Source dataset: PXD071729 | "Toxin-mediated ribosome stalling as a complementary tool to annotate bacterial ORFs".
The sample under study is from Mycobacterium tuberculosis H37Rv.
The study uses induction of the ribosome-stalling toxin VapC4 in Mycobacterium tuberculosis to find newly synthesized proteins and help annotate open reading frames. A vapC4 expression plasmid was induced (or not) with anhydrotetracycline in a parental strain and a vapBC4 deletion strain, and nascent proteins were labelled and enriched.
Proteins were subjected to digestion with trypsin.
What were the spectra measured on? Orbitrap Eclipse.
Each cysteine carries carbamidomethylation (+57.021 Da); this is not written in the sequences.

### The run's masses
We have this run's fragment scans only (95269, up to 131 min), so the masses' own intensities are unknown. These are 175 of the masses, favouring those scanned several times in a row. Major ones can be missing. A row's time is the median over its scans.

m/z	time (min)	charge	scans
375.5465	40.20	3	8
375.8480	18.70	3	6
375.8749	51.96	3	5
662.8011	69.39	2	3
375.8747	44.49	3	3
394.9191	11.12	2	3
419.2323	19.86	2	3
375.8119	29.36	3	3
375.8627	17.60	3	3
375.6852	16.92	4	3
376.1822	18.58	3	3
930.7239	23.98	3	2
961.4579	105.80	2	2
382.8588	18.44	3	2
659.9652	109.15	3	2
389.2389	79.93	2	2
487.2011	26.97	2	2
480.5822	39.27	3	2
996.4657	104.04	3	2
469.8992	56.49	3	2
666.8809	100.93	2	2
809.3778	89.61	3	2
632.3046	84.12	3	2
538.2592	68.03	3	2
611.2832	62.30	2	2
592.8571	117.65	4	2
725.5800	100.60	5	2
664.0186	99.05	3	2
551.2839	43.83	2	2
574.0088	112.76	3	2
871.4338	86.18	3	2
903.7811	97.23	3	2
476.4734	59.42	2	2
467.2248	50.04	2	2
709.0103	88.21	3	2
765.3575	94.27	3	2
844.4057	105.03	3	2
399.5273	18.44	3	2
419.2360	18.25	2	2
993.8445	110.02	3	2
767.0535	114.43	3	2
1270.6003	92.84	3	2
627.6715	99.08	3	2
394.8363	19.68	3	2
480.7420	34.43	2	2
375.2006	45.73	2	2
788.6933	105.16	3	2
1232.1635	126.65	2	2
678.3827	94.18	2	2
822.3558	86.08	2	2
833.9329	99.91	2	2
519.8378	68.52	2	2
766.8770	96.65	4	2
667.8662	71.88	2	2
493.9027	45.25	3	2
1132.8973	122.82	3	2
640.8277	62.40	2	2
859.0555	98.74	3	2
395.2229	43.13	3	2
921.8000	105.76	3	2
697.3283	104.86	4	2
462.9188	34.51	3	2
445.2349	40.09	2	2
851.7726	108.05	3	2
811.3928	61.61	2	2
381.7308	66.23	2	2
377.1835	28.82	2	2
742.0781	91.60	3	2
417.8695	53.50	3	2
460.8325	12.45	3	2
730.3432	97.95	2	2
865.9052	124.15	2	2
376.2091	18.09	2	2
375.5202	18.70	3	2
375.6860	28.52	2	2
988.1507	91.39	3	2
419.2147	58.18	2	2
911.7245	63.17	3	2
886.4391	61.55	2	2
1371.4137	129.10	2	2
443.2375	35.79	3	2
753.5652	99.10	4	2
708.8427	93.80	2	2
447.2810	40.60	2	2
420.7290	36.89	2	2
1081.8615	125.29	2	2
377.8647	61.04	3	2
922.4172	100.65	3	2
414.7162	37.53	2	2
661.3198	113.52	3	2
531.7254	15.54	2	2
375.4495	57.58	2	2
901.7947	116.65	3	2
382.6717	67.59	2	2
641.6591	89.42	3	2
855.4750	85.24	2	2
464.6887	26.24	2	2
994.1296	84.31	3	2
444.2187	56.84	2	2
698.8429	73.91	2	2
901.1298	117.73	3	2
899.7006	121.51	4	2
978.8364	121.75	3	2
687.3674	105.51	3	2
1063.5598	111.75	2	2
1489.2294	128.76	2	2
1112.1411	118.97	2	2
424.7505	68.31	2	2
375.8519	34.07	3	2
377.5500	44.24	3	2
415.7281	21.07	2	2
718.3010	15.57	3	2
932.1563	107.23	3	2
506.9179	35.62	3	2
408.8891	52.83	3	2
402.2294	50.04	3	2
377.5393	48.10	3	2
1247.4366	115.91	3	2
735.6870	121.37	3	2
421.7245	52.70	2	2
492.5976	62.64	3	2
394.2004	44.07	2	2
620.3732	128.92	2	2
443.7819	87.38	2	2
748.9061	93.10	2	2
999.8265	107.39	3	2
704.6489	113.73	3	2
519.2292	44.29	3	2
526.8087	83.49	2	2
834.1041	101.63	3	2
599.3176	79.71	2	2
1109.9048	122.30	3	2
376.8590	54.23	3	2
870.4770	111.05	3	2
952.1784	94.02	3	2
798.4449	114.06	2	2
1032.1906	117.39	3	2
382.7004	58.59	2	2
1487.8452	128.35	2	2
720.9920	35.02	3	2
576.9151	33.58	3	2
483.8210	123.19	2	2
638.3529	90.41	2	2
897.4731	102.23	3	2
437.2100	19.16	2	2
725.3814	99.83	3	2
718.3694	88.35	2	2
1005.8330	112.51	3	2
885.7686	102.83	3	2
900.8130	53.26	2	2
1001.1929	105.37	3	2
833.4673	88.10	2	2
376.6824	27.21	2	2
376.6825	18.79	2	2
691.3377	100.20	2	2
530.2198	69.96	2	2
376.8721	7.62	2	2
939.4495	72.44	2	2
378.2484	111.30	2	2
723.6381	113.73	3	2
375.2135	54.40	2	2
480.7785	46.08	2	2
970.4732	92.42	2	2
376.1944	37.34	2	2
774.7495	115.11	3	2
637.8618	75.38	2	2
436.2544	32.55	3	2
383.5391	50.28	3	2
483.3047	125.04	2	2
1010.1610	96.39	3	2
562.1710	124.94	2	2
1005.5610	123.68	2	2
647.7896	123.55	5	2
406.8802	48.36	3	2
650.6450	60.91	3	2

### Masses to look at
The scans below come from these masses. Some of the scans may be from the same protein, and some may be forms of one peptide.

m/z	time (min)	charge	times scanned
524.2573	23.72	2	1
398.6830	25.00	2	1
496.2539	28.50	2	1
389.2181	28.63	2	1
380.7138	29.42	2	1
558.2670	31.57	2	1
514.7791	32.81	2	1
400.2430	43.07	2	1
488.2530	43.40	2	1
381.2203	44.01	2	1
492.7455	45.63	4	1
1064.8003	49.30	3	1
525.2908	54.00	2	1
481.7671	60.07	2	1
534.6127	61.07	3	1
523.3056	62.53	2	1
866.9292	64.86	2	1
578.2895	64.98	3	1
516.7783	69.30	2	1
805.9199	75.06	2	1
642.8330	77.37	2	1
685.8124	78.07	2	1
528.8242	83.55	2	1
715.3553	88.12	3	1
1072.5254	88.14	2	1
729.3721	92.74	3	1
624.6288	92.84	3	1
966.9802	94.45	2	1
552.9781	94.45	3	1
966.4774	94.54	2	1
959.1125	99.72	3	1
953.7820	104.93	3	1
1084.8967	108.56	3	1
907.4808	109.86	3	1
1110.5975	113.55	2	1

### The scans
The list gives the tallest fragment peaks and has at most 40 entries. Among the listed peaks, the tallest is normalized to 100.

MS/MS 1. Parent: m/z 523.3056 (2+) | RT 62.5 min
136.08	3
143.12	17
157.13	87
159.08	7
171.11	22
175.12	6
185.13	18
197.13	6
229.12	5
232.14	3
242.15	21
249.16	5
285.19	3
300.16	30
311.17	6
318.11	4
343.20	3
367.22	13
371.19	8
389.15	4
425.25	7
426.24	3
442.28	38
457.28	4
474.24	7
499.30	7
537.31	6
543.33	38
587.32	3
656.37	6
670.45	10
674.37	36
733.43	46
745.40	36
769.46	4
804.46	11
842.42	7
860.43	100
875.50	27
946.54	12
Top hit: VAAAPVNYLK
Posterior probability: 99%
From: Zinc metalloprotease Rip1 (rip1, P9WHS3)
Peak assignments: 537.31 y4+, 733.43 y6+ +PV, 367.22 y6++, 804.46 y7+ +A, 875.50 y8+ +A, 946.54 y9+ +A, 171.11 b2+ +VA, 242.15 b3+ +A, 143.12 a2+, 311.17 int. PVN, 474.24 int. PVNY, 587.32 int. PVNYL, 136.08 immonium Y
Apparently also in the isolation window: AIDAMTPIGR (2+), giving 175.12 y1+, 185.13 b2+, 232.14 y2+, 300.16 b3+, 371.19 b4+, 442.28 y4+, 543.33 y5+, 674.37 y6+, 745.40 y7+, 860.43 y8+

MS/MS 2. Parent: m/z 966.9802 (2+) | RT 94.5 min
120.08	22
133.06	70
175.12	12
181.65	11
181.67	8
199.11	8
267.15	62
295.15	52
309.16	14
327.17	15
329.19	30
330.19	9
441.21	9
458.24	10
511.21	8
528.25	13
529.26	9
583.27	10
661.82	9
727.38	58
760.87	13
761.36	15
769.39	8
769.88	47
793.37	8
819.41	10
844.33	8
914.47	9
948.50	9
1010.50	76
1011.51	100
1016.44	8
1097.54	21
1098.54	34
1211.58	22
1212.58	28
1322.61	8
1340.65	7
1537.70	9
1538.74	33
Top hit: FFVPTQNSPWPTAEGPR as its M+2 isotope
Posterior probability: 95%
From: Phenolphthiocerol/phthiocerol polyketide synthase subunit B (ppsB, P9WQE5)
Peak assignments: 175.12 y1+ +R, 329.19 y3+ +GP, 458.24 y4+ +E, 727.38 y7+ +PTA, 1010.50 y9+ +PW, 1097.54 y10+ +S, 1211.58 y11+ +N, 295.15 b2+ +FF, 441.21 y4-NH3+, 1322.61 y12-NH3+, 267.15 a2+, 199.11 int. PT, 309.16 int. PTQ-H2O, 327.17 int. PTQ, 528.25 int. PTQNS, 120.08 immonium F, 1011.51 y9+ isotope, 1098.54 y10+ isotope, 1212.58 y11+ isotope

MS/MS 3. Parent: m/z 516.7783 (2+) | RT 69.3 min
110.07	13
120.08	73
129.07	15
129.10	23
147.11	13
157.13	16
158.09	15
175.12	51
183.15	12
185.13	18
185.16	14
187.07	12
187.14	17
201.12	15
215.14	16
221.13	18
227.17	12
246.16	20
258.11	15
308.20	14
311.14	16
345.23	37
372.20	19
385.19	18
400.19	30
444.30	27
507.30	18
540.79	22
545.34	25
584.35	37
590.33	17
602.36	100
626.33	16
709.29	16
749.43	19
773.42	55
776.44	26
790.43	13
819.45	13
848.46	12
Top hit: [Gln->pyro-Glu]-QATFGTVVAR
Posterior probability: 99%
From: Phenolphthiocerol/phthiocerol polyketide synthase subunit B (ppsB, P9WQE5)
Peak assignments: 175.12 y1+ +R, 246.16 y2+ +A, 345.23 y3+ +V, 444.30 y4+ +V, 545.34 y5+ +T, 602.36 y6+ +G, 749.43 y7+ +F, 158.09 y1-NH3+, 584.35 y6-H2O+, 201.12 int. TV, 120.08 immonium F

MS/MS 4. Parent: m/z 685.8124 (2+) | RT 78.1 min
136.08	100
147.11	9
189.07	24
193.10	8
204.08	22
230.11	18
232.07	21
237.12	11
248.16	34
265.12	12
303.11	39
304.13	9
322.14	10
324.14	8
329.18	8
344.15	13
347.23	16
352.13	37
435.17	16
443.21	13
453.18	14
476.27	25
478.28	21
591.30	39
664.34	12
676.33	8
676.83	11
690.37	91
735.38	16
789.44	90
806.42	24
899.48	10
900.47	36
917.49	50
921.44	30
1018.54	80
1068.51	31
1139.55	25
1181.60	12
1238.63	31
Top hit: CAAFDAAADGFVR
Posterior probability: 99%
From: Phenolphthiocerol/phthiocerol polyketide synthase subunit B (ppsB, P9WQE5)
Peak assignments: 478.28 y4+, 664.34 y6+ +AD, 735.38 y7+ +A, 806.42 y8+ +A, 921.44 y9+ +D, 1068.51 y10+ +F, 1139.55 y11+ +A, 232.07 b2+ +CA, 303.11 b3+ +A, 204.08 a2+
Apparently also in the isolation window: MGYTQVVDEVTK (2+), giving 147.11 y1+, 189.07 b2+, 248.16 y2+, 347.23 y3+, 352.13 b3+, 453.18 b4+, 476.27 y4+, 591.30 y5+, 690.37 y6+, 789.44 y7+, 917.49 y8+, 1018.54 y9+, 1181.60 y10+, 1238.63 y11+

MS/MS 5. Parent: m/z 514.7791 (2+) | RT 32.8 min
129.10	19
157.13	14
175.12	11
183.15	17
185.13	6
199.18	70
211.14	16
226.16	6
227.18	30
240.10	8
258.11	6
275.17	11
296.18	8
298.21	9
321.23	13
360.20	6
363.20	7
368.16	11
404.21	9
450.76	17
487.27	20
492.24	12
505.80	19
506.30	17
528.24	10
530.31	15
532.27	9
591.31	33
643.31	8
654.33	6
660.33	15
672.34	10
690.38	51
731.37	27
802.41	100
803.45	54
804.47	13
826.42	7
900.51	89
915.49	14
Top hit: EQQIAVANR
Posterior probability: 90%
From: Resuscitation-promoting factor RpfC (rpfC, O07747)
Peak assignments: 175.12 y1+ +R, 360.20 y3+ +AN, 530.31 y5+ +AV, 258.11 b2+ +EQ, 240.10 b2-H2O+, 368.16 b3-H2O+
Apparently also in the isolation window: LLAAQQEAGK (2+), giving 227.18 b2+, 275.17 y3+, 298.21 b3+, 404.21 y4+, 532.27 y5+, 660.33 y6+, 731.37 y7+, 802.41 y8+, 915.49 y9+

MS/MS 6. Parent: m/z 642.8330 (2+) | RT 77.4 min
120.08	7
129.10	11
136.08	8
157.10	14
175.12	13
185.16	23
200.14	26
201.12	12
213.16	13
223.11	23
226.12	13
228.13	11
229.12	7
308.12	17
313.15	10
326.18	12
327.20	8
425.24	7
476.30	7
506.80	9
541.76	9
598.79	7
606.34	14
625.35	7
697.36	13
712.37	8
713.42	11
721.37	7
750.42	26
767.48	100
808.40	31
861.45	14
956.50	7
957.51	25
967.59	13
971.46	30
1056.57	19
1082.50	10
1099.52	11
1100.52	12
Top hit: SYGVQPDLVIGH
Posterior probability: 80%
From: Phenolphthiocerol/phthiocerol polyketide synthase subunit B (ppsB, P9WQE5), if the peptide is right
Peak assignments: 326.18 y3+ +IGH, 425.24 y4+ +V, 750.42 y7+ +PDL, 308.12 b3+ +SYG, 861.45 y8-NH3+, 223.11 a2+, 136.08 immonium Y

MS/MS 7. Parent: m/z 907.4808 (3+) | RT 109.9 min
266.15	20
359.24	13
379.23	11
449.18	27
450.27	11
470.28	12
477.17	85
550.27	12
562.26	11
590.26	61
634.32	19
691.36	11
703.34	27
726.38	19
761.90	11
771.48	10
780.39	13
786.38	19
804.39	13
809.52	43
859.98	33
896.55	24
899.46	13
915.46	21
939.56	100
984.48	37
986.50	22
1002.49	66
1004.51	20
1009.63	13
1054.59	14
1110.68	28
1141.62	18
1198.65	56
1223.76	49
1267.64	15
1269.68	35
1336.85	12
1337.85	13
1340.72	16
Top hit: AADSRVDSLSPPALAAGSDPAALLDALR
Posterior probability: 90%
From: Phenolphthiocerol/phthiocerol polyketide synthase subunit B (ppsB, P9WQE5)
Peak assignments: 359.24 y3+ +ALR, 771.48 y7+, 939.56 y9+ +PA, 470.28 y9++, 1054.59 y10+ +D, 1141.62 y11+ +S, 1198.65 y12+ +G, 1269.68 y13+ +A, 1340.72 y14+ +A, 859.98 y18++, 915.46 b9+, 1002.49 b10+ +S, 550.27 b11++ +P, 1267.64 b13+ +PA, 634.32 b13++, 726.38 b15++ +LA, 761.90 b16++ +A, 984.48 b10-H2O+, 266.15 int. PPA, 379.23 int. PPAL, 450.27 int. PPALA

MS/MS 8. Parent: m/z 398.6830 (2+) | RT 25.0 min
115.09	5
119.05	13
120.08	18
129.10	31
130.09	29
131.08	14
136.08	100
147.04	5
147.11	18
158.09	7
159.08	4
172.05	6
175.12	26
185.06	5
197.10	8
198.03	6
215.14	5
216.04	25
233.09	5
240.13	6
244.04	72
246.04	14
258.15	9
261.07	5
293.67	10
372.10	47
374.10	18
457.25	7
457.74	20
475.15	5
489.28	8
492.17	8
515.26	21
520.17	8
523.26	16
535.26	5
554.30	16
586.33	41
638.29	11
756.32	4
Top hit: SADGSFGR
Posterior probability: 90%
From: Possible conserved membrane or secreted protein (Rv2969c, O33272)
Peak assignments: 175.12 y1+ +R, 523.26 y5+, 638.29 y6+ +D, 159.08 b2+ +SA, 158.09 y1-NH3+, 131.08 a2+, 120.08 immonium F

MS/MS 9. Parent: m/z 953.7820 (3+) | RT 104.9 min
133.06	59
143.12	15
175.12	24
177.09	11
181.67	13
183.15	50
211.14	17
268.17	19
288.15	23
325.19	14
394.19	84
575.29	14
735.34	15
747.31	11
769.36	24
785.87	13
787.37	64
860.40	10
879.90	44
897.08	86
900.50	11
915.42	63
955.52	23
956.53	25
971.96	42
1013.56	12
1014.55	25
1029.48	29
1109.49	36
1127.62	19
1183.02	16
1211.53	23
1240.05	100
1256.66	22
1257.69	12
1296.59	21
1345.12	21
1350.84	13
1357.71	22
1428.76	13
Top hit: AVPLGGFCDIAGMTPVEELDPDERDR
Posterior probability: 99%
From: Zinc metalloprotease Rip1 (rip1, P9WHS3)
Peak assignments: 175.12 y1+ +R, 575.29 y4+ +ERD, 288.15 y4++, 787.37 y6+ +PD, 394.19 y6++, 735.34 y12++, 785.87 y13++ +T, 879.90 y15++ +GM, 915.42 y16++ +A, 971.96 y17++ +I, 1029.48 y18++ +D, 1109.49 y19++ +C, 1183.02 y20++ +F, 1211.53 y21++ +G, 1240.05 y22++ +G, 1296.59 y23++ +L, 1345.12 y24++ +P, 897.08 y24+++, 268.17 b3+ +AVP, 769.36 y6-H2O+, 143.12 a2+, 183.15 int. PL-CO, 211.14 int. PL, 325.19 int. PLGG

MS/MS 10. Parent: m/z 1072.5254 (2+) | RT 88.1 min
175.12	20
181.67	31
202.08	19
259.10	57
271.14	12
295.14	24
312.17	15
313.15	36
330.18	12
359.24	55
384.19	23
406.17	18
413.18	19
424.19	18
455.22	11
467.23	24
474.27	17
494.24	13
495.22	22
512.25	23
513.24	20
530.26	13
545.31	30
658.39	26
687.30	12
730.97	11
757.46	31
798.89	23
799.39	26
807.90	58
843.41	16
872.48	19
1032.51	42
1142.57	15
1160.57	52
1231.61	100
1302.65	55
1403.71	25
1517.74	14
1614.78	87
Top hit: SNGVTAPNTAAQCDVIADALR
Posterior probability: 99%
From: Phenolphthiocerol/phthiocerol polyketide synthase subunit B (ppsB, P9WQE5)
Peak assignments: 175.12 y1+ +R, 359.24 y3+ +AL, 474.27 y4+ +D, 545.31 y5+ +A, 658.39 y6+ +I, 757.46 y7+ +V, 872.48 y8+ +D, 1032.51 y9+ +C, 1160.57 y10+ +Q, 1231.61 y11+ +A, 1302.65 y12+ +A, 1403.71 y13+ +T, 1517.74 y14+ +N, 1614.78 y15+ +P, 807.90 y15++, 843.41 y16++ +A, 202.08 b2+ +SN, 259.10 b3+ +G, 530.26 b6+ +VTA, 798.89 y15-H2O++, 799.39 y15-NH3++, 512.25 b6-H2O+, 271.14 int. NGV, 295.14 int. PNT-H2O, 313.15 int. PNT, 384.19 int. TAPN, 455.22 int. PNTAA

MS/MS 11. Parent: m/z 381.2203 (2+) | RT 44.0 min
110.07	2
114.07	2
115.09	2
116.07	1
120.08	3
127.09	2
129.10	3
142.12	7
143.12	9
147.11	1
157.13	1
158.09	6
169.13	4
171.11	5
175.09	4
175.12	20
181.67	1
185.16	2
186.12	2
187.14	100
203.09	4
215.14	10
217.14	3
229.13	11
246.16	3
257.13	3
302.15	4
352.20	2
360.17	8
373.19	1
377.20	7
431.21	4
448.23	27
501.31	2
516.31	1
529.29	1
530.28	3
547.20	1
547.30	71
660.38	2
Top hit: TIVAMAR
Posterior probability: 99%
From: Phenolphthiocerol/phthiocerol polyketide synthase subunit B (ppsB, P9WQE5)
Peak assignments: 175.12 y1+ +R, 246.16 y2+ +A, 377.20 y3+ +M, 448.23 y4+ +A, 547.30 y5+ +V, 660.38 y6+ +I, 215.14 b2+ +TI, 158.09 y1-NH3+, 229.13 y2-NH3+, 360.17 y3-NH3+, 431.21 y4-NH3+, 530.28 y5-NH3+, 187.14 a2+, 143.12 int. VA-CO, 171.11 int. VA, 175.09 int. AM-CO, 203.09 int. AM, 302.15 int. VAM, 373.19 int. VAMA

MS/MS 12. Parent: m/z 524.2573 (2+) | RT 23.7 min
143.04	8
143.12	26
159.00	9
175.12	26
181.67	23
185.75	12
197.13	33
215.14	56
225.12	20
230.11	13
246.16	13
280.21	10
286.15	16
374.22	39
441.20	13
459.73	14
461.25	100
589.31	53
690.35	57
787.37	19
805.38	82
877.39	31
Top hit: ELDTQSGAAR
Posterior probability: 99%
From: Probable conserved membrane protein (Rv0199, O53650)
Peak assignments: 175.12 y1+ +R, 246.16 y2+ +A, 374.22 y4+ +GA, 461.25 y5+ +S, 589.31 y6+ +Q, 690.35 y7+ +T, 805.38 y8+ +D, 459.73 y9++ +L, 286.15 y6-H2O++, 787.37 y8-H2O+, 225.12 b2-H2O+, 441.20 b4-H2O+, 215.14 a2+, 230.11 int. TQ

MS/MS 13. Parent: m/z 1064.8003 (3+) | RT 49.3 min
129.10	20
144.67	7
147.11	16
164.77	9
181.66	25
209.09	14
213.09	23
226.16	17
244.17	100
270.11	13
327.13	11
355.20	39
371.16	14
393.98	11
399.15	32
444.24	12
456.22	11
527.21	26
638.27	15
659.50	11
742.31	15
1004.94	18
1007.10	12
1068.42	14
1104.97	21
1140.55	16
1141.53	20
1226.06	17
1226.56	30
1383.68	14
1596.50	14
Top hit: PDGEQSQPPAQEDAEDDSRPDAAEAAAAEPK
Posterior probability: 90%
From: Probable conserved membrane protein (Rv0199, O53650)
Peak assignments: 147.11 y1+ +K, 244.17 y2+ +P, 444.24 y4+ +AE, 1140.55 y12+, 1383.68 y14+ +SR, 1226.06 y24++, 213.09 b2+ +PD, 270.11 b3+ +G, 399.15 b4+ +E, 527.21 b5+ +Q, 742.31 b7+ +SQ, 129.10 y1-H2O+, 226.16 y2-H2O+, 355.20 y3-H2O+, 456.22 y10-NH3++, 371.16 a4+, 1226.56 y24++ isotope

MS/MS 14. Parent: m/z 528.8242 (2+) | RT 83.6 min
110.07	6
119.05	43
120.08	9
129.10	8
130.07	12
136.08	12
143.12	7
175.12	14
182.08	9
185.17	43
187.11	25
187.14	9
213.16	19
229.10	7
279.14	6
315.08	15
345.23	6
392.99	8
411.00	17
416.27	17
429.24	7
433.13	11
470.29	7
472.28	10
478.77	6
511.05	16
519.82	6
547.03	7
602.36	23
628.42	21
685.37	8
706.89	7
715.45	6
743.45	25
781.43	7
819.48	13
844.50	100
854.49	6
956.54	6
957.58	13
Top hit: VLTDVLAVAR
Posterior probability: 99%
From: 8-amino-7-oxononanoate synthase 1 (bioF1, P9WQ87)
Peak assignments: 175.12 y1+ +R, 345.23 y3+ +VA, 416.27 y4+ +A, 628.42 y6+ +VL, 743.45 y7+ +D, 844.50 y8+ +T, 957.58 y9+ +L, 213.16 b2+ +VL, 429.24 b4+ +TD, 470.29 y9-H2O++, 185.17 a2+, 519.82 precursor-H2O++

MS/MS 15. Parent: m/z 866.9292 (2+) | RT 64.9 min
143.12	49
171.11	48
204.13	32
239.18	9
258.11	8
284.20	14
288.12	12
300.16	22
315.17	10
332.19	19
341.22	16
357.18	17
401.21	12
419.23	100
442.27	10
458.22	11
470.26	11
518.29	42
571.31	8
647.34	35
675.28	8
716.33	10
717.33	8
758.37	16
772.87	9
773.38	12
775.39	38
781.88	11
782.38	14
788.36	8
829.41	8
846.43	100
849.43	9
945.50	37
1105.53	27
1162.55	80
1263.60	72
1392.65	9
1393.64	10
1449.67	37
Top hit: AVIGETGCVAQEVSQGK
Posterior probability: 99%
From: Zinc metalloprotease Rip1 (rip1, P9WHS3)
Peak assignments: 204.13 y2+ +GK, 332.19 y3+ +Q, 419.23 y4+ +S, 518.29 y5+ +V, 647.34 y6+ +E, 775.39 y7+ +Q, 846.43 y8+ +A, 945.50 y9+ +V, 1105.53 y10+ +C, 1162.55 y11+ +G, 1263.60 y12+ +T, 1392.65 y13+ +E, 1449.67 y14+ +G, 781.88 y15++ +I, 171.11 b2+ +AV, 284.20 b3+ +I, 341.22 b4+ +G, 470.26 b5+ +E, 571.31 b6+ +T, 788.36 b8+ +GC, 315.17 y3-NH3+, 758.37 y7-NH3+, 829.41 y8-NH3+, 716.33 y14-H2O++, 772.87 y15-H2O++, 143.12 a2+, 442.27 a5+, 258.11 int. QE, 288.12 int. GET, 300.16 int. IGE, 357.18 int. QEV, 401.21 int. IGET, 773.38 y15-H2O++ isotope, 782.38 y15++ isotope, 1393.64 y13+ isotope

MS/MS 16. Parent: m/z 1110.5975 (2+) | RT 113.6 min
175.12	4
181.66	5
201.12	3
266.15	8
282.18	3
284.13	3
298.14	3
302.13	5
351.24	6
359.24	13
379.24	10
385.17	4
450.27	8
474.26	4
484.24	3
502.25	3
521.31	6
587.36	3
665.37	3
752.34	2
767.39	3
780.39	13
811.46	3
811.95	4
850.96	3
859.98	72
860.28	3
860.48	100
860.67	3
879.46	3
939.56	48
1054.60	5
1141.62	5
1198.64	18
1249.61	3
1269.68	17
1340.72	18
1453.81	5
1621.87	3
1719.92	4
Compared with scan 7, the neutral mass is about 500.24 Da lighter. The peaks in common include that scan's y3+, y9+, y10+, y11+, y12+, y13+, y14+ and y18++. Shifted by that mass: scan 7's b10+ to 502.25 (b5+ here), b13+ to 767.39 (b8+ here).
Top hit: VDSLSPPALAAGSDPAALLDALR
Posterior probability: 99%
From: Phenolphthiocerol/phthiocerol polyketide synthase subunit B (ppsB, P9WQE5)
Peak assignments: 175.12 y1+ +R, 359.24 y3+ +AL, 474.26 y4+ +D, 587.36 y5+ +L, 939.56 y9+, 1054.60 y10+ +D, 1141.62 y11+ +S, 1198.64 y12+ +G, 1269.68 y13+ +A, 1340.72 y14+ +A, 1453.81 y15+ +L, 1621.87 y17+ +PA, 811.46 y17++, 859.98 y18++ +P, 302.13 b3+ +VDS, 502.25 b5+ +LS, 767.39 b8+ +PPA, 850.96 y18-H2O++, 284.13 b3-H2O+, 484.24 b5-H2O+, 201.12 int. SL, 266.15 int. PPA, 282.18 int. PAL, 379.24 int. PPAL, 450.27 int. PPALA, 521.31 int. PPALAA, 860.48 y18++ isotope

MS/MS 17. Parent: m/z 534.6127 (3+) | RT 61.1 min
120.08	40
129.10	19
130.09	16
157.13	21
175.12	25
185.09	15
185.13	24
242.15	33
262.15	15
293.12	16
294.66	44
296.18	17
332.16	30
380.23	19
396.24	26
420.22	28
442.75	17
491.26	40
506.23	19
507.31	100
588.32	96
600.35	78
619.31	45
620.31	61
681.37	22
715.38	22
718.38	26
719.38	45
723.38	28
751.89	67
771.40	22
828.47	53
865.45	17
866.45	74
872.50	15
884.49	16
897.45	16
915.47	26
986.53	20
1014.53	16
Top hit: VGCFRPPTVPAGTSR
Posterior probability: 99%
From: 8-amino-7-oxononanoate synthase 1 (bioF1, P9WQ87)
Peak assignments: 175.12 y1+ +R, 262.15 y2+ +S, 420.22 y4+ +GT, 491.26 y5+ +A, 588.32 y6+ +P, 294.66 y6++, 723.38 y13++, 751.89 y14++ +G, 915.47 b8+, 1014.53 b9+ +V, 771.40 y8-NH3+, 897.45 b8-H2O+, 129.10 a2+, 986.53 a9+, 120.08 immonium F
Apparently also in the isolation window: TTFVIDTDR (2+), giving 506.23 y4+, 619.31 y5+, 718.38 y6+, 865.45 y7+

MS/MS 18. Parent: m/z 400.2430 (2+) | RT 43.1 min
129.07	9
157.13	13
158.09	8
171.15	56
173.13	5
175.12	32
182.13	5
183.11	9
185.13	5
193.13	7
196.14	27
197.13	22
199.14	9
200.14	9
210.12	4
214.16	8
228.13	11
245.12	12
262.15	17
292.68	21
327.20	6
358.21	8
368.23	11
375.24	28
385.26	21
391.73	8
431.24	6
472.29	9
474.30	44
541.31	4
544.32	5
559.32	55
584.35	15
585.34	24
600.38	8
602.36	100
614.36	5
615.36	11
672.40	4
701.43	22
Top hit: ALALAGGAR
Posterior probability: 75%
Peak assignments: 175.12 y1+ +R, 431.24 y5+, 544.32 y6+ +L, 615.36 y7+ +A, 185.13 b2+ +AL, 158.09 y1-NH3+, 157.13 a2+, 391.73 precursor-NH3++
Apparently also in the isolation window: VVQVLSR (2+), giving 199.14 b2+, 262.15 y2+, 327.20 b3+, 375.24 y3+, 474.30 y4+, 602.36 y5+, 701.43 y6+

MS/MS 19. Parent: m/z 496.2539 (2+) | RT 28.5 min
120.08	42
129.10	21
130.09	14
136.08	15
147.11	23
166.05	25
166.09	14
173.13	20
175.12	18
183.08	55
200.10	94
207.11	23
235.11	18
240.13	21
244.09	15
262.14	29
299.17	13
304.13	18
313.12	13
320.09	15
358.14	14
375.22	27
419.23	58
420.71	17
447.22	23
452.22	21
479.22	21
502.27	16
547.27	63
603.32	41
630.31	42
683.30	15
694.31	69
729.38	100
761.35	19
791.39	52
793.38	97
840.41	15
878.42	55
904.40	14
Top hit: ISGMTAQQR
Posterior probability: 99%
From: Phenolphthiocerol/phthiocerol polyketide synthase subunit B (ppsB, P9WQE5)
Peak assignments: 175.12 y1+ +R, 502.27 y4+ +AQQ, 603.32 y5+ +T, 791.39 y7+ +GM, 878.42 y8+ +S, 240.13 b3-H2O+, 173.13 a2+
Apparently also in the isolation window: AQVM[Oxidation]GDLDK (2+), giving 147.11 y1+, 200.10 b2+, 262.14 y2+, 299.17 b3+, 375.22 y3+, 547.27 y5+, 694.31 y6+, 793.38 y7+

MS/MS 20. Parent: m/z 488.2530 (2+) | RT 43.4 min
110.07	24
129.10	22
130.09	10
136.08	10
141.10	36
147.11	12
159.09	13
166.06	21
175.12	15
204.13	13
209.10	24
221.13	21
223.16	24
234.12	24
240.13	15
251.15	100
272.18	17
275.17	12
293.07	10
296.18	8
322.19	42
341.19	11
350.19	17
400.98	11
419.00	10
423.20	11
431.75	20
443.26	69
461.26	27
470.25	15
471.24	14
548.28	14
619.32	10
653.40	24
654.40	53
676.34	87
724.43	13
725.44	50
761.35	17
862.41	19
Top hit: IWGAGATGSR
Posterior probability: 99%
From: 8-amino-7-oxononanoate synthase 1 (bioF1, P9WQ87)
Peak assignments: 175.12 y1+ +R, 548.28 y6+, 619.32 y7+ +A, 676.34 y8+ +G, 862.41 y9+ +W, 423.20 y9-NH3++, 272.18 a2+, 159.09 immonium W
Apparently also in the isolation window: LHAPLPAAGK (2+), giving 147.11 y1+, 204.13 y2+, 251.15 b2+, 275.17 y3+, 322.19 b3+, 443.26 y5+, 653.40 y7+, 724.43 y8+

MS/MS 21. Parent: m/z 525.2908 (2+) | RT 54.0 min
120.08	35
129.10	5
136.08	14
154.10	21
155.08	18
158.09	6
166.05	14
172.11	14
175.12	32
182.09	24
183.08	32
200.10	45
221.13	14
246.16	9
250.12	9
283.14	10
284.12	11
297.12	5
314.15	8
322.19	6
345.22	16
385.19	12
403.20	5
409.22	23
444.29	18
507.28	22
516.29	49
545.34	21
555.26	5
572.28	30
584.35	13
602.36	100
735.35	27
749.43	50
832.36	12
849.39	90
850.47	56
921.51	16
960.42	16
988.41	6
Compared with scan 3, the neutral mass is about 17.03 Da heavier. The peaks in common include scan 3's y1+, y2+, y3+, y4+, y5+, y6+ and y7+.
Top hit: QATFGTVVAR
Posterior probability: 99%
From: Phenolphthiocerol/phthiocerol polyketide synthase subunit B (ppsB, P9WQE5)
Peak assignments: 175.12 y1+ +R, 246.16 y2+ +A, 345.22 y3+ +V, 444.29 y4+ +V, 545.34 y5+ +T, 602.36 y6+ +G, 749.43 y7+ +F, 921.51 y9+ +AT, 200.10 b2+ +QA, 158.09 y1-NH3+, 584.35 y6-H2O+, 182.09 b2-H2O+, 183.08 b2-NH3+, 283.14 b3-H2O+, 284.12 b3-NH3+, 172.11 a2+, 516.29 precursor-H2O++, 120.08 immonium F
Apparently also in the isolation window: AQNYYSFR (2+), giving 314.15 b3+, 322.19 y2+, 409.22 y3+, 572.28 y4+, 735.35 y5+, 849.39 y6+

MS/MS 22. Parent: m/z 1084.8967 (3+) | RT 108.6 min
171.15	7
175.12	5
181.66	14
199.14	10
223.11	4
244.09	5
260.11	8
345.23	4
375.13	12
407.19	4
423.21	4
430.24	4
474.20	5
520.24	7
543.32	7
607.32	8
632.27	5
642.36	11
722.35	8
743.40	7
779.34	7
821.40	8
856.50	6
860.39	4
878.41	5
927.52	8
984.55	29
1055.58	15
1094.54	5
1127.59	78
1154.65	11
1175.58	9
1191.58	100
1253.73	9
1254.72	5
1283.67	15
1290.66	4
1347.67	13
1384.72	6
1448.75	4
Top hit: SYGVQPDLVIGHSM[Oxidation]GEVAAAVVAGALTPAEGLR as its M+1 isotope
Posterior probability: 90%
From: Phenolphthiocerol/phthiocerol polyketide synthase subunit B (ppsB, P9WQE5)
Peak assignments: 175.12 y1+ +R, 345.23 y3+ +GL, 642.36 y6+ +PAE, 743.40 y7+ +T, 856.50 y8+ +L, 927.52 y9+ +A, 984.55 y10+ +G, 1055.58 y11+ +A, 1154.65 y12+ +V, 1253.73 y13+ +V, 407.19 b4+, 223.11 a2+

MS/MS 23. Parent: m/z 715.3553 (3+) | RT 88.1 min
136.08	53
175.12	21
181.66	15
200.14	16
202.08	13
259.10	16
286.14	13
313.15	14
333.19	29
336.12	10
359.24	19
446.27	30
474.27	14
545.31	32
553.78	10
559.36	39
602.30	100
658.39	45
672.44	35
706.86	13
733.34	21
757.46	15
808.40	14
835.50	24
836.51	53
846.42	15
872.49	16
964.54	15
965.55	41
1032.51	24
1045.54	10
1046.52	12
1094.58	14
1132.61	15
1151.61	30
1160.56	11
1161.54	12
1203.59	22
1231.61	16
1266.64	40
Same neutral mass as scan 10, at another charge and at about the same time. Shared peaks include scan 10's y4+, y5+, y6+, y7+, y8+, y9+, y10+ and y11+.
Top hit: SNGVTAPNTAAQCDVIADALR
Posterior probability: 99%
From: Phenolphthiocerol/phthiocerol polyketide synthase subunit B (ppsB, P9WQE5)
Peak assignments: 175.12 y1+ +R, 359.24 y3+ +AL, 474.27 y4+ +D, 545.31 y5+ +A, 658.39 y6+ +I, 757.46 y7+ +V, 872.49 y8+ +D, 1032.51 y9+ +C, 1160.56 y10+ +Q, 1231.61 y11+ +A, 202.08 b2+ +SN, 259.10 b3+ +G, 313.15 int. PNT
Apparently also in the isolation window: YNGEEYLILSAR (2+), giving 333.19 y3+, 446.27 y4+, 559.36 y5+, 672.44 y6+, 835.50 y7+, 964.54 y8+

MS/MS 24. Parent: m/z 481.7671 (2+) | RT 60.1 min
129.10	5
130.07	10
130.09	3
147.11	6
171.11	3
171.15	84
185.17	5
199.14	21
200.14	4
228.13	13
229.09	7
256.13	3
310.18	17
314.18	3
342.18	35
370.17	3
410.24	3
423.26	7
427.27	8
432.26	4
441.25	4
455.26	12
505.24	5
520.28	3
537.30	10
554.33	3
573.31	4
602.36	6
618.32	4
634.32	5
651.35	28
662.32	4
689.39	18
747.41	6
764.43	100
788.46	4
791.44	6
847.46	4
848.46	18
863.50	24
Top hit: SSVSGLLGSR
Posterior probability: 85%
From: Phenolphthiocerol/phthiocerol polyketide synthase subunit B (ppsB, P9WQE5)
Peak assignments: 432.26 y4+, 602.36 y6+ +GL, 689.39 y7+ +S, 788.46 y8+ +V, 256.13 b3-H2O+

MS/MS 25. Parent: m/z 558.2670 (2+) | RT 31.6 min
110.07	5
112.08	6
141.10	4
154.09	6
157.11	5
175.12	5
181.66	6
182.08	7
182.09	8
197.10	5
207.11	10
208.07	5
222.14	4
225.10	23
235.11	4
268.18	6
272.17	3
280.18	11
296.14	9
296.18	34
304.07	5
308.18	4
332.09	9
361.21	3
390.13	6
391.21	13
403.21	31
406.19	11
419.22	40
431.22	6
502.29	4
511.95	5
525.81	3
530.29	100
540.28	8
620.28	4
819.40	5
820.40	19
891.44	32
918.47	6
Top hit: SHASLVDACR
Posterior probability: 99%
From: 8-amino-7-oxononanoate synthase 1 (bioF1, P9WQ87)
Peak assignments: 175.12 y1+ +R, 406.19 y3+ +AC, 620.28 y5+ +VD, 820.40 y7+ +SL, 891.44 y8+ +A, 225.10 b2+ +SH, 296.14 b3+ +A, 157.11 y1-H2O+, 197.10 a2+, 110.07 immonium H

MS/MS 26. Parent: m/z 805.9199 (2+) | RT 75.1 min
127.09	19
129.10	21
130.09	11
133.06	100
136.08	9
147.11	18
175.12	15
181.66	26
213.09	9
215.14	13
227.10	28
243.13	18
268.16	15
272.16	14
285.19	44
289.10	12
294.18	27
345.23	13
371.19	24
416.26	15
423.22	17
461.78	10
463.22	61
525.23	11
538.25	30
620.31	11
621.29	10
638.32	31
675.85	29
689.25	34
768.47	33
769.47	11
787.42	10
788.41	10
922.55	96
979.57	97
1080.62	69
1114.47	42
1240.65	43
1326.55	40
Top hit: LEQCTGPGPAALAGIR
Posterior probability: 99%
From: Zinc metalloprotease Rip1 (rip1, P9WHS3)
Peak assignments: 175.12 y1+ +R, 345.23 y3+ +GI, 416.26 y4+ +A, 768.47 y8+, 922.55 y10+ +PG, 461.78 y10++, 979.57 y11+ +G, 1080.62 y12+ +T, 1240.65 y13+ +C, 243.13 b2+ +LE, 371.19 b3+ +Q, 675.85 y14-H2O++, 215.14 a2+, 289.10 int. QC

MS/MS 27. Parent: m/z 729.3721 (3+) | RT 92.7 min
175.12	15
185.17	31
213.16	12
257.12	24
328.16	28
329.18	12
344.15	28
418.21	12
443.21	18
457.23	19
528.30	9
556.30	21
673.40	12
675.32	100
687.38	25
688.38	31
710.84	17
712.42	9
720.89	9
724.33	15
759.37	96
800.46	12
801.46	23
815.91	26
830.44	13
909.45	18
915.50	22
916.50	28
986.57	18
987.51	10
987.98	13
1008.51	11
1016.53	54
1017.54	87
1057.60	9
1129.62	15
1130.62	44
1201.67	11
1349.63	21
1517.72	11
Top hit: IVDDLLPAPEDVGKGESEFR
Posterior probability: 99%
From: Phenolphthiocerol/phthiocerol polyketide synthase subunit B (ppsB, P9WQE5)
Peak assignments: 175.12 y1+ +R, 724.33 y6+, 909.45 y8+ +GK, 1008.51 y9+ +V, 1349.63 y12+ +PED, 675.32 y12++, 710.84 y13++ +A, 1517.72 y14+ +P, 759.37 y14++, 815.91 y15++ +L, 213.16 b2+ +IV, 443.21 b4+ +DD, 556.30 b5+ +L, 418.21 y7-NH3++, 185.17 a2+, 528.30 a5+, 344.15 int. DDL, 457.23 int. DDLL
Apparently also in the isolation window: AANALTDLGLVAGDR (2+), giving 257.12 b3+, 328.16 b4+, 687.38 y7+, 800.46 y8+, 1016.53 y10+, 1129.62 y11+

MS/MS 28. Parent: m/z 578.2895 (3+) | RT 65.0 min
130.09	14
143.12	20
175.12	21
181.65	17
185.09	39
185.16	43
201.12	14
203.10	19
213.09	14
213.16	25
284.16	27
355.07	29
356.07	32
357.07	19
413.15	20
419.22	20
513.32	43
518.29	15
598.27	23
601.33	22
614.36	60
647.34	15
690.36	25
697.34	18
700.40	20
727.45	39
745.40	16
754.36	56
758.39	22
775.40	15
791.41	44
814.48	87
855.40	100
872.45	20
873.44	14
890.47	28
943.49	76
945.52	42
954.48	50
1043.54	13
The same neutral mass as scan 15, in a different charge state and at about the same time. Shared peaks include that scan's y4+, y5+, y6+ and y7+.
Top hit: AVIGETGCVAQEVSQGK
Posterior probability: 90%
From: Zinc metalloprotease Rip1 (rip1, P9WHS3)
Peak assignments: 419.22 y4+, 518.29 y5+ +V, 647.34 y6+ +E, 775.40 y7+ +Q, 130.09 y1-NH3+, 143.12 a2+

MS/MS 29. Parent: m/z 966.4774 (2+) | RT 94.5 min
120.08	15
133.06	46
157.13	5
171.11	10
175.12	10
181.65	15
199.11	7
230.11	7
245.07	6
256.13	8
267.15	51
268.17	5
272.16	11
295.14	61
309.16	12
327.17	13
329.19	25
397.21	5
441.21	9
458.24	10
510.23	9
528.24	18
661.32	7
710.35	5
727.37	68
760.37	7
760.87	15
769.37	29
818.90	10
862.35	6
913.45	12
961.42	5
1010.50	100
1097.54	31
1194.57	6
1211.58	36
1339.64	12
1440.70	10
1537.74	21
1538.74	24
Top hit: FFVPTQNSPWPTAEGPR as its M+1 isotope
Posterior probability: 99%
From: Phenolphthiocerol/phthiocerol polyketide synthase subunit B (ppsB, P9WQE5)
Peak assignments: 175.12 y1+ +R, 329.19 y3+ +GP, 458.24 y4+ +E, 727.37 y7+ +PTA, 913.45 y8+ +W, 1010.50 y9+ +P, 1097.54 y10+ +S, 1211.58 y11+ +N, 1339.64 y12+ +Q, 1440.70 y13+ +T, 1537.74 y14+ +P, 769.37 y14++, 818.90 y15++ +V, 295.14 b2+ +FF, 441.21 y4-NH3+, 710.35 y7-NH3+, 1194.57 y11-NH3+, 661.32 y12-H2O++, 760.37 y14-H2O++, 760.87 y14-NH3++, 267.15 a2+, 171.11 int. PT-CO, 199.11 int. PT, 230.11 int. TQ, 309.16 int. PTQ-H2O, 327.17 int. PTQ, 528.24 int. PTQNS, 120.08 immonium F, 1538.74 y14+ isotope

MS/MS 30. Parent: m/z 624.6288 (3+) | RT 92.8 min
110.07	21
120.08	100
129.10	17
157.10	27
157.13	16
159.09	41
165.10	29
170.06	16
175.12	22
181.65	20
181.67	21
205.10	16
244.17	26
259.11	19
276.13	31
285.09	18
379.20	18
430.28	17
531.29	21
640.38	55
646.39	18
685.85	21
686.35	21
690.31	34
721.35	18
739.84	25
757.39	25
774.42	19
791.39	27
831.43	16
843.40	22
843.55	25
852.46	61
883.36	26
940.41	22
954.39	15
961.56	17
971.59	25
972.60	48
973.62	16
Top hit: WDAEAFYHPDPLTPGR
Posterior probability: 90%
From: Phenolphthiocerol/phthiocerol polyketide synthase subunit B (ppsB, P9WQE5)
Peak assignments: 175.12 y1+ +R, 165.10 y3++ +PG, 640.38 y6+ +PLT, 852.46 y8+ +PD, 685.85 y12++, 843.40 y15++ +DAE, 883.36 b7+, 110.07 immonium H, 120.08 immonium F, 159.09 immonium W

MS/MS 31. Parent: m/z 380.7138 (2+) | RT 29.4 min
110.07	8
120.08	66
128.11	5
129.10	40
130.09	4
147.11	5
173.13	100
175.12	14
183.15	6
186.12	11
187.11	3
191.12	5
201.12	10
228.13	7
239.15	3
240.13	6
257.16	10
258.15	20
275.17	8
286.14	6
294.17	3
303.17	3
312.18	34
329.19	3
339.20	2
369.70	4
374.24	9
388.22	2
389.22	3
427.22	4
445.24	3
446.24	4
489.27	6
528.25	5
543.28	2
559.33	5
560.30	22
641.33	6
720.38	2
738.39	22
Top hit: SLADVQK
Posterior probability: 99%
From: Phenolphthiocerol/phthiocerol polyketide synthase subunit B (ppsB, P9WQE5)
Peak assignments: 147.11 y1+ +K, 275.17 y2+ +Q, 374.24 y3+ +V, 489.27 y4+ +D, 560.30 y5+ +A, 201.12 b2+ +SL, 129.10 y1-H2O+, 130.09 y1-NH3+, 257.16 y2-H2O+, 258.15 y2-NH3+, 543.28 y5-NH3+, 173.13 a2+, 286.14 int. ADV

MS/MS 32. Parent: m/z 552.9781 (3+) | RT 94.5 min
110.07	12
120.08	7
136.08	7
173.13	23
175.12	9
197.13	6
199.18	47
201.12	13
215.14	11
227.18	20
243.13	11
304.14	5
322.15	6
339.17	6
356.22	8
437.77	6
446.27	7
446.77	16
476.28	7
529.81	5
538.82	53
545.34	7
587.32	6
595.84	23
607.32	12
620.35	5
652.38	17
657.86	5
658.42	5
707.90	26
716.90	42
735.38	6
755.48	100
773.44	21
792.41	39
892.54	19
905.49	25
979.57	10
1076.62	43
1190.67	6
Top hit: HGALLLVDEAHGLGVR
Posterior probability: 55%
From: 8-amino-7-oxononanoate synthase 1 (bioF1, P9WQ87), if the peptide is right
Peak assignments: 175.12 y1+ +R, 607.32 b12++, 110.07 immonium H
Apparently also in the isolation window: ILELNPSHPLVTGLR (3+), giving 227.18 b2+, 356.22 b3+, 446.27 y4+, 545.34 y5+, 658.42 y6+, 755.48 y7+, 892.54 y8+, 979.57 y9+, 1076.62 y10+, 1190.67 y11+

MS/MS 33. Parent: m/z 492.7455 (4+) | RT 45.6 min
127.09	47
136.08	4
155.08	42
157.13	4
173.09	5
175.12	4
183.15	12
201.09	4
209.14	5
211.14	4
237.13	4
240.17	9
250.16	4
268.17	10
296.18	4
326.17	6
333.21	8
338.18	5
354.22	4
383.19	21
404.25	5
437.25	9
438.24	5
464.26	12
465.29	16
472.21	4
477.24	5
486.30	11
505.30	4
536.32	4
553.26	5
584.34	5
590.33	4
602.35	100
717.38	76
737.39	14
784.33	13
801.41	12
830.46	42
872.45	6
Top hit: HVLTAAHGTDGEDQVVYR
Posterior probability: 90%
From: Phenolphthiocerol/phthiocerol polyketide synthase subunit B (ppsB, P9WQE5)
Peak assignments: 175.12 y1+ +R, 338.18 y2+ +Y, 437.25 y3+ +V, 536.32 y4+ +V, 237.13 b2+ +HV, 209.14 a2+, 136.08 immonium Y
Apparently also in the isolation window: GPIDPTASVK (2+), giving 155.08 b2+, 268.17 b3+, 333.21 y3+, 383.19 b4+, 404.25 y4+, 505.30 y5+, 602.35 y6+, 717.38 y7+, 830.46 y8+

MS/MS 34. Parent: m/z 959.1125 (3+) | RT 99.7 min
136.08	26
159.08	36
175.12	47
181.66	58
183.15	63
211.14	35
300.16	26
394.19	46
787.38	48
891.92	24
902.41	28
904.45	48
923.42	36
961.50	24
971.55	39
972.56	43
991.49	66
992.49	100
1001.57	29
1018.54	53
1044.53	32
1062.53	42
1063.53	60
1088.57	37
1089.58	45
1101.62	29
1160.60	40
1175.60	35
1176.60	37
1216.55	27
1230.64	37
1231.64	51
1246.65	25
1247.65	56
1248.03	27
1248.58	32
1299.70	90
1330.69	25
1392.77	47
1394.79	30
Compared with scan 9, the neutral mass is about 15.99 Da heavier. Recurring here: scan 9's y1+, y6+ and y6++. Moved by the same mass, divided by the ion's charge: scan 9's y16++ to 923.42, y22++ to 1248.03.
Top hit: AVPLGGFCDIAGM[Oxidation]TPVEELDPDERDR
Posterior probability: 60%
From: Zinc metalloprotease Rip1 (rip1, P9WHS3), if the peptide is right
Peak assignments: 175.12 y1+ +R, 787.38 y6+, 394.19 y6++, 902.41 y7+ +D, 923.42 y16++, 1248.03 y22++

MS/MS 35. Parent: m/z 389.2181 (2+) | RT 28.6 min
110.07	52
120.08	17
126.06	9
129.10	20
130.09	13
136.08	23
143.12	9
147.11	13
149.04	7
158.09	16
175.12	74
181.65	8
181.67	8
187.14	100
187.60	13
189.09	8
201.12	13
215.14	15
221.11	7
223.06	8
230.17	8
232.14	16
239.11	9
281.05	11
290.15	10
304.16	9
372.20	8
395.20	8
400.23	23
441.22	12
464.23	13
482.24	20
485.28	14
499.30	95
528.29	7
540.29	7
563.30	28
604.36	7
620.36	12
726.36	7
Relative to scan 11, the neutral mass is about 16.00 Da heavier. The peaks in common include scan 11's b2+ and y1+. Shifted by that mass: that scan's y4+ to 464.23, y5+ to 563.30.
Top hit: TIVAM[Oxidation]AR
Posterior probability: 95%
From: Phenolphthiocerol/phthiocerol polyketide synthase subunit B (ppsB, P9WQE5)
Peak assignments: 175.12 y1+ +R, 464.23 y4+ +AM[Oxidation]A, 563.30 y5+ +V, 215.14 b2+ +TI, 158.09 y1-NH3+, 400.23 y4-CH4SO+, 499.30 y5-CH4SO+, 187.14 a2+

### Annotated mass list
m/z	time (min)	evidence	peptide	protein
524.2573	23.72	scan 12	ELDTQSGAAR	Probable conserved membrane protein (O53650)
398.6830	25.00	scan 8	SADGSFGR	Possible conserved membrane or secreted protein (O33272)
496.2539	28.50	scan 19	ISGMTAQQR	ppsB
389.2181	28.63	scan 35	TIVAM[Oxidation]AR	ppsB
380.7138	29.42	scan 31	SLADVQK	ppsB
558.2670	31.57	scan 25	SHASLVDACR	bioF1
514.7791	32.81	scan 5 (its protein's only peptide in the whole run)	EQQIAVANR	rpfC (rests on one peptide)
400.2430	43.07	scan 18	ALALAGGAR (uncertain)	-
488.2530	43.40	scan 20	IWGAGATGSR	bioF1
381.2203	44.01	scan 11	TIVAMAR	ppsB
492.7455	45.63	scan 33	HVLTAAHGTDGEDQVVYR	ppsB
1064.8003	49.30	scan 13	PDGEQSQPPAQEDAEDDSRPDAAEAAAAEPK	Probable conserved membrane protein (O53650)
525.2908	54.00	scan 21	QATFGTVVAR	ppsB
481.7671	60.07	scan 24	SSVSGLLGSR	ppsB
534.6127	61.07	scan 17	VGCFRPPTVPAGTSR	bioF1
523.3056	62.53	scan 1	VAAAPVNYLK	rip1
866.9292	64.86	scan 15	AVIGETGCVAQEVSQGK	rip1
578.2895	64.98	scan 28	AVIGETGCVAQEVSQGK	rip1
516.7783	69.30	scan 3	[Gln->pyro-Glu]-QATFGTVVAR	ppsB
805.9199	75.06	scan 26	LEQCTGPGPAALAGIR	rip1
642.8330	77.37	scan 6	SYGVQPDLVIGH (uncertain)	ppsB, if the peptide is right
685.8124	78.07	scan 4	CAAFDAAADGFVR	ppsB
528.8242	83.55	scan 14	VLTDVLAVAR	bioF1
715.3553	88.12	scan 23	SNGVTAPNTAAQCDVIADALR	ppsB
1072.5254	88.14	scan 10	SNGVTAPNTAAQCDVIADALR	ppsB
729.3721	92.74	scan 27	IVDDLLPAPEDVGKGESEFR	ppsB
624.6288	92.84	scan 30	WDAEAFYHPDPLTPGR	ppsB
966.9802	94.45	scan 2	FFVPTQNSPWPTAEGPR as its M+2 isotope	ppsB
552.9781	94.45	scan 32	HGALLLVDEAHGLGVR (uncertain)	bioF1, if the peptide is right
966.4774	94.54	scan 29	FFVPTQNSPWPTAEGPR as its M+1 isotope	ppsB
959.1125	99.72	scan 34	AVPLGGFCDIAGM[Oxidation]TPVEELDPDERDR (uncertain)	rip1, if the peptide is right
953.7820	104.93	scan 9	AVPLGGFCDIAGMTPVEELDPDERDR	rip1
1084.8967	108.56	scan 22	SYGVQPDLVIGHSM[Oxidation]GEVAAAVVAGALTPAEGLR as its M+1 isotope	ppsB
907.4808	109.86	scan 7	AADSRVDSLSPPALAAGSDPAALLDALR	ppsB
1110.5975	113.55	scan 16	VDSLSPPALAAGSDPAALLDALR	ppsB

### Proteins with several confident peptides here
- Scans 1, 9, 15, 26 and 28: 4 peptides of Zinc metalloprotease Rip1 (rip1, P9WHS3). These scans cover residues 61-86, 133-165 and 363-372 of its 404 residues. Scan 34 may belong here too.
- Scans 2, 3, 4, 7, 10, 11, 16, 19, 21, 22, 23, 24, 27, 29, 30, 31, 33 and 35: 14 peptides of Phenolphthiocerol/phthiocerol polyketide synthase subunit B (ppsB, P9WQE5). These scans cover residues 9-17, 74-89, 256-268, 305-325, 419-435, 518-527, 637-669, 979-1006, 1110-1127, 1178-1184, 1283-1292, 1328-1334 and 1391-1410 of its 1538 residues. Scan 6 may belong here too.
- Scans 12 and 13: 2 peptides of Probable conserved membrane protein (Rv0199, O53650). These scans cover residues 2-32 and 151-160 of its 219 residues.
- Scans 14, 17, 20 and 25: 4 peptides of 8-amino-7-oxononanoate synthase 1 (bioF1, P9WQ87). These scans cover residues 69-78, 133-142, 342-356 and 376-385 of its 386 residues. Scan 32 may belong here too.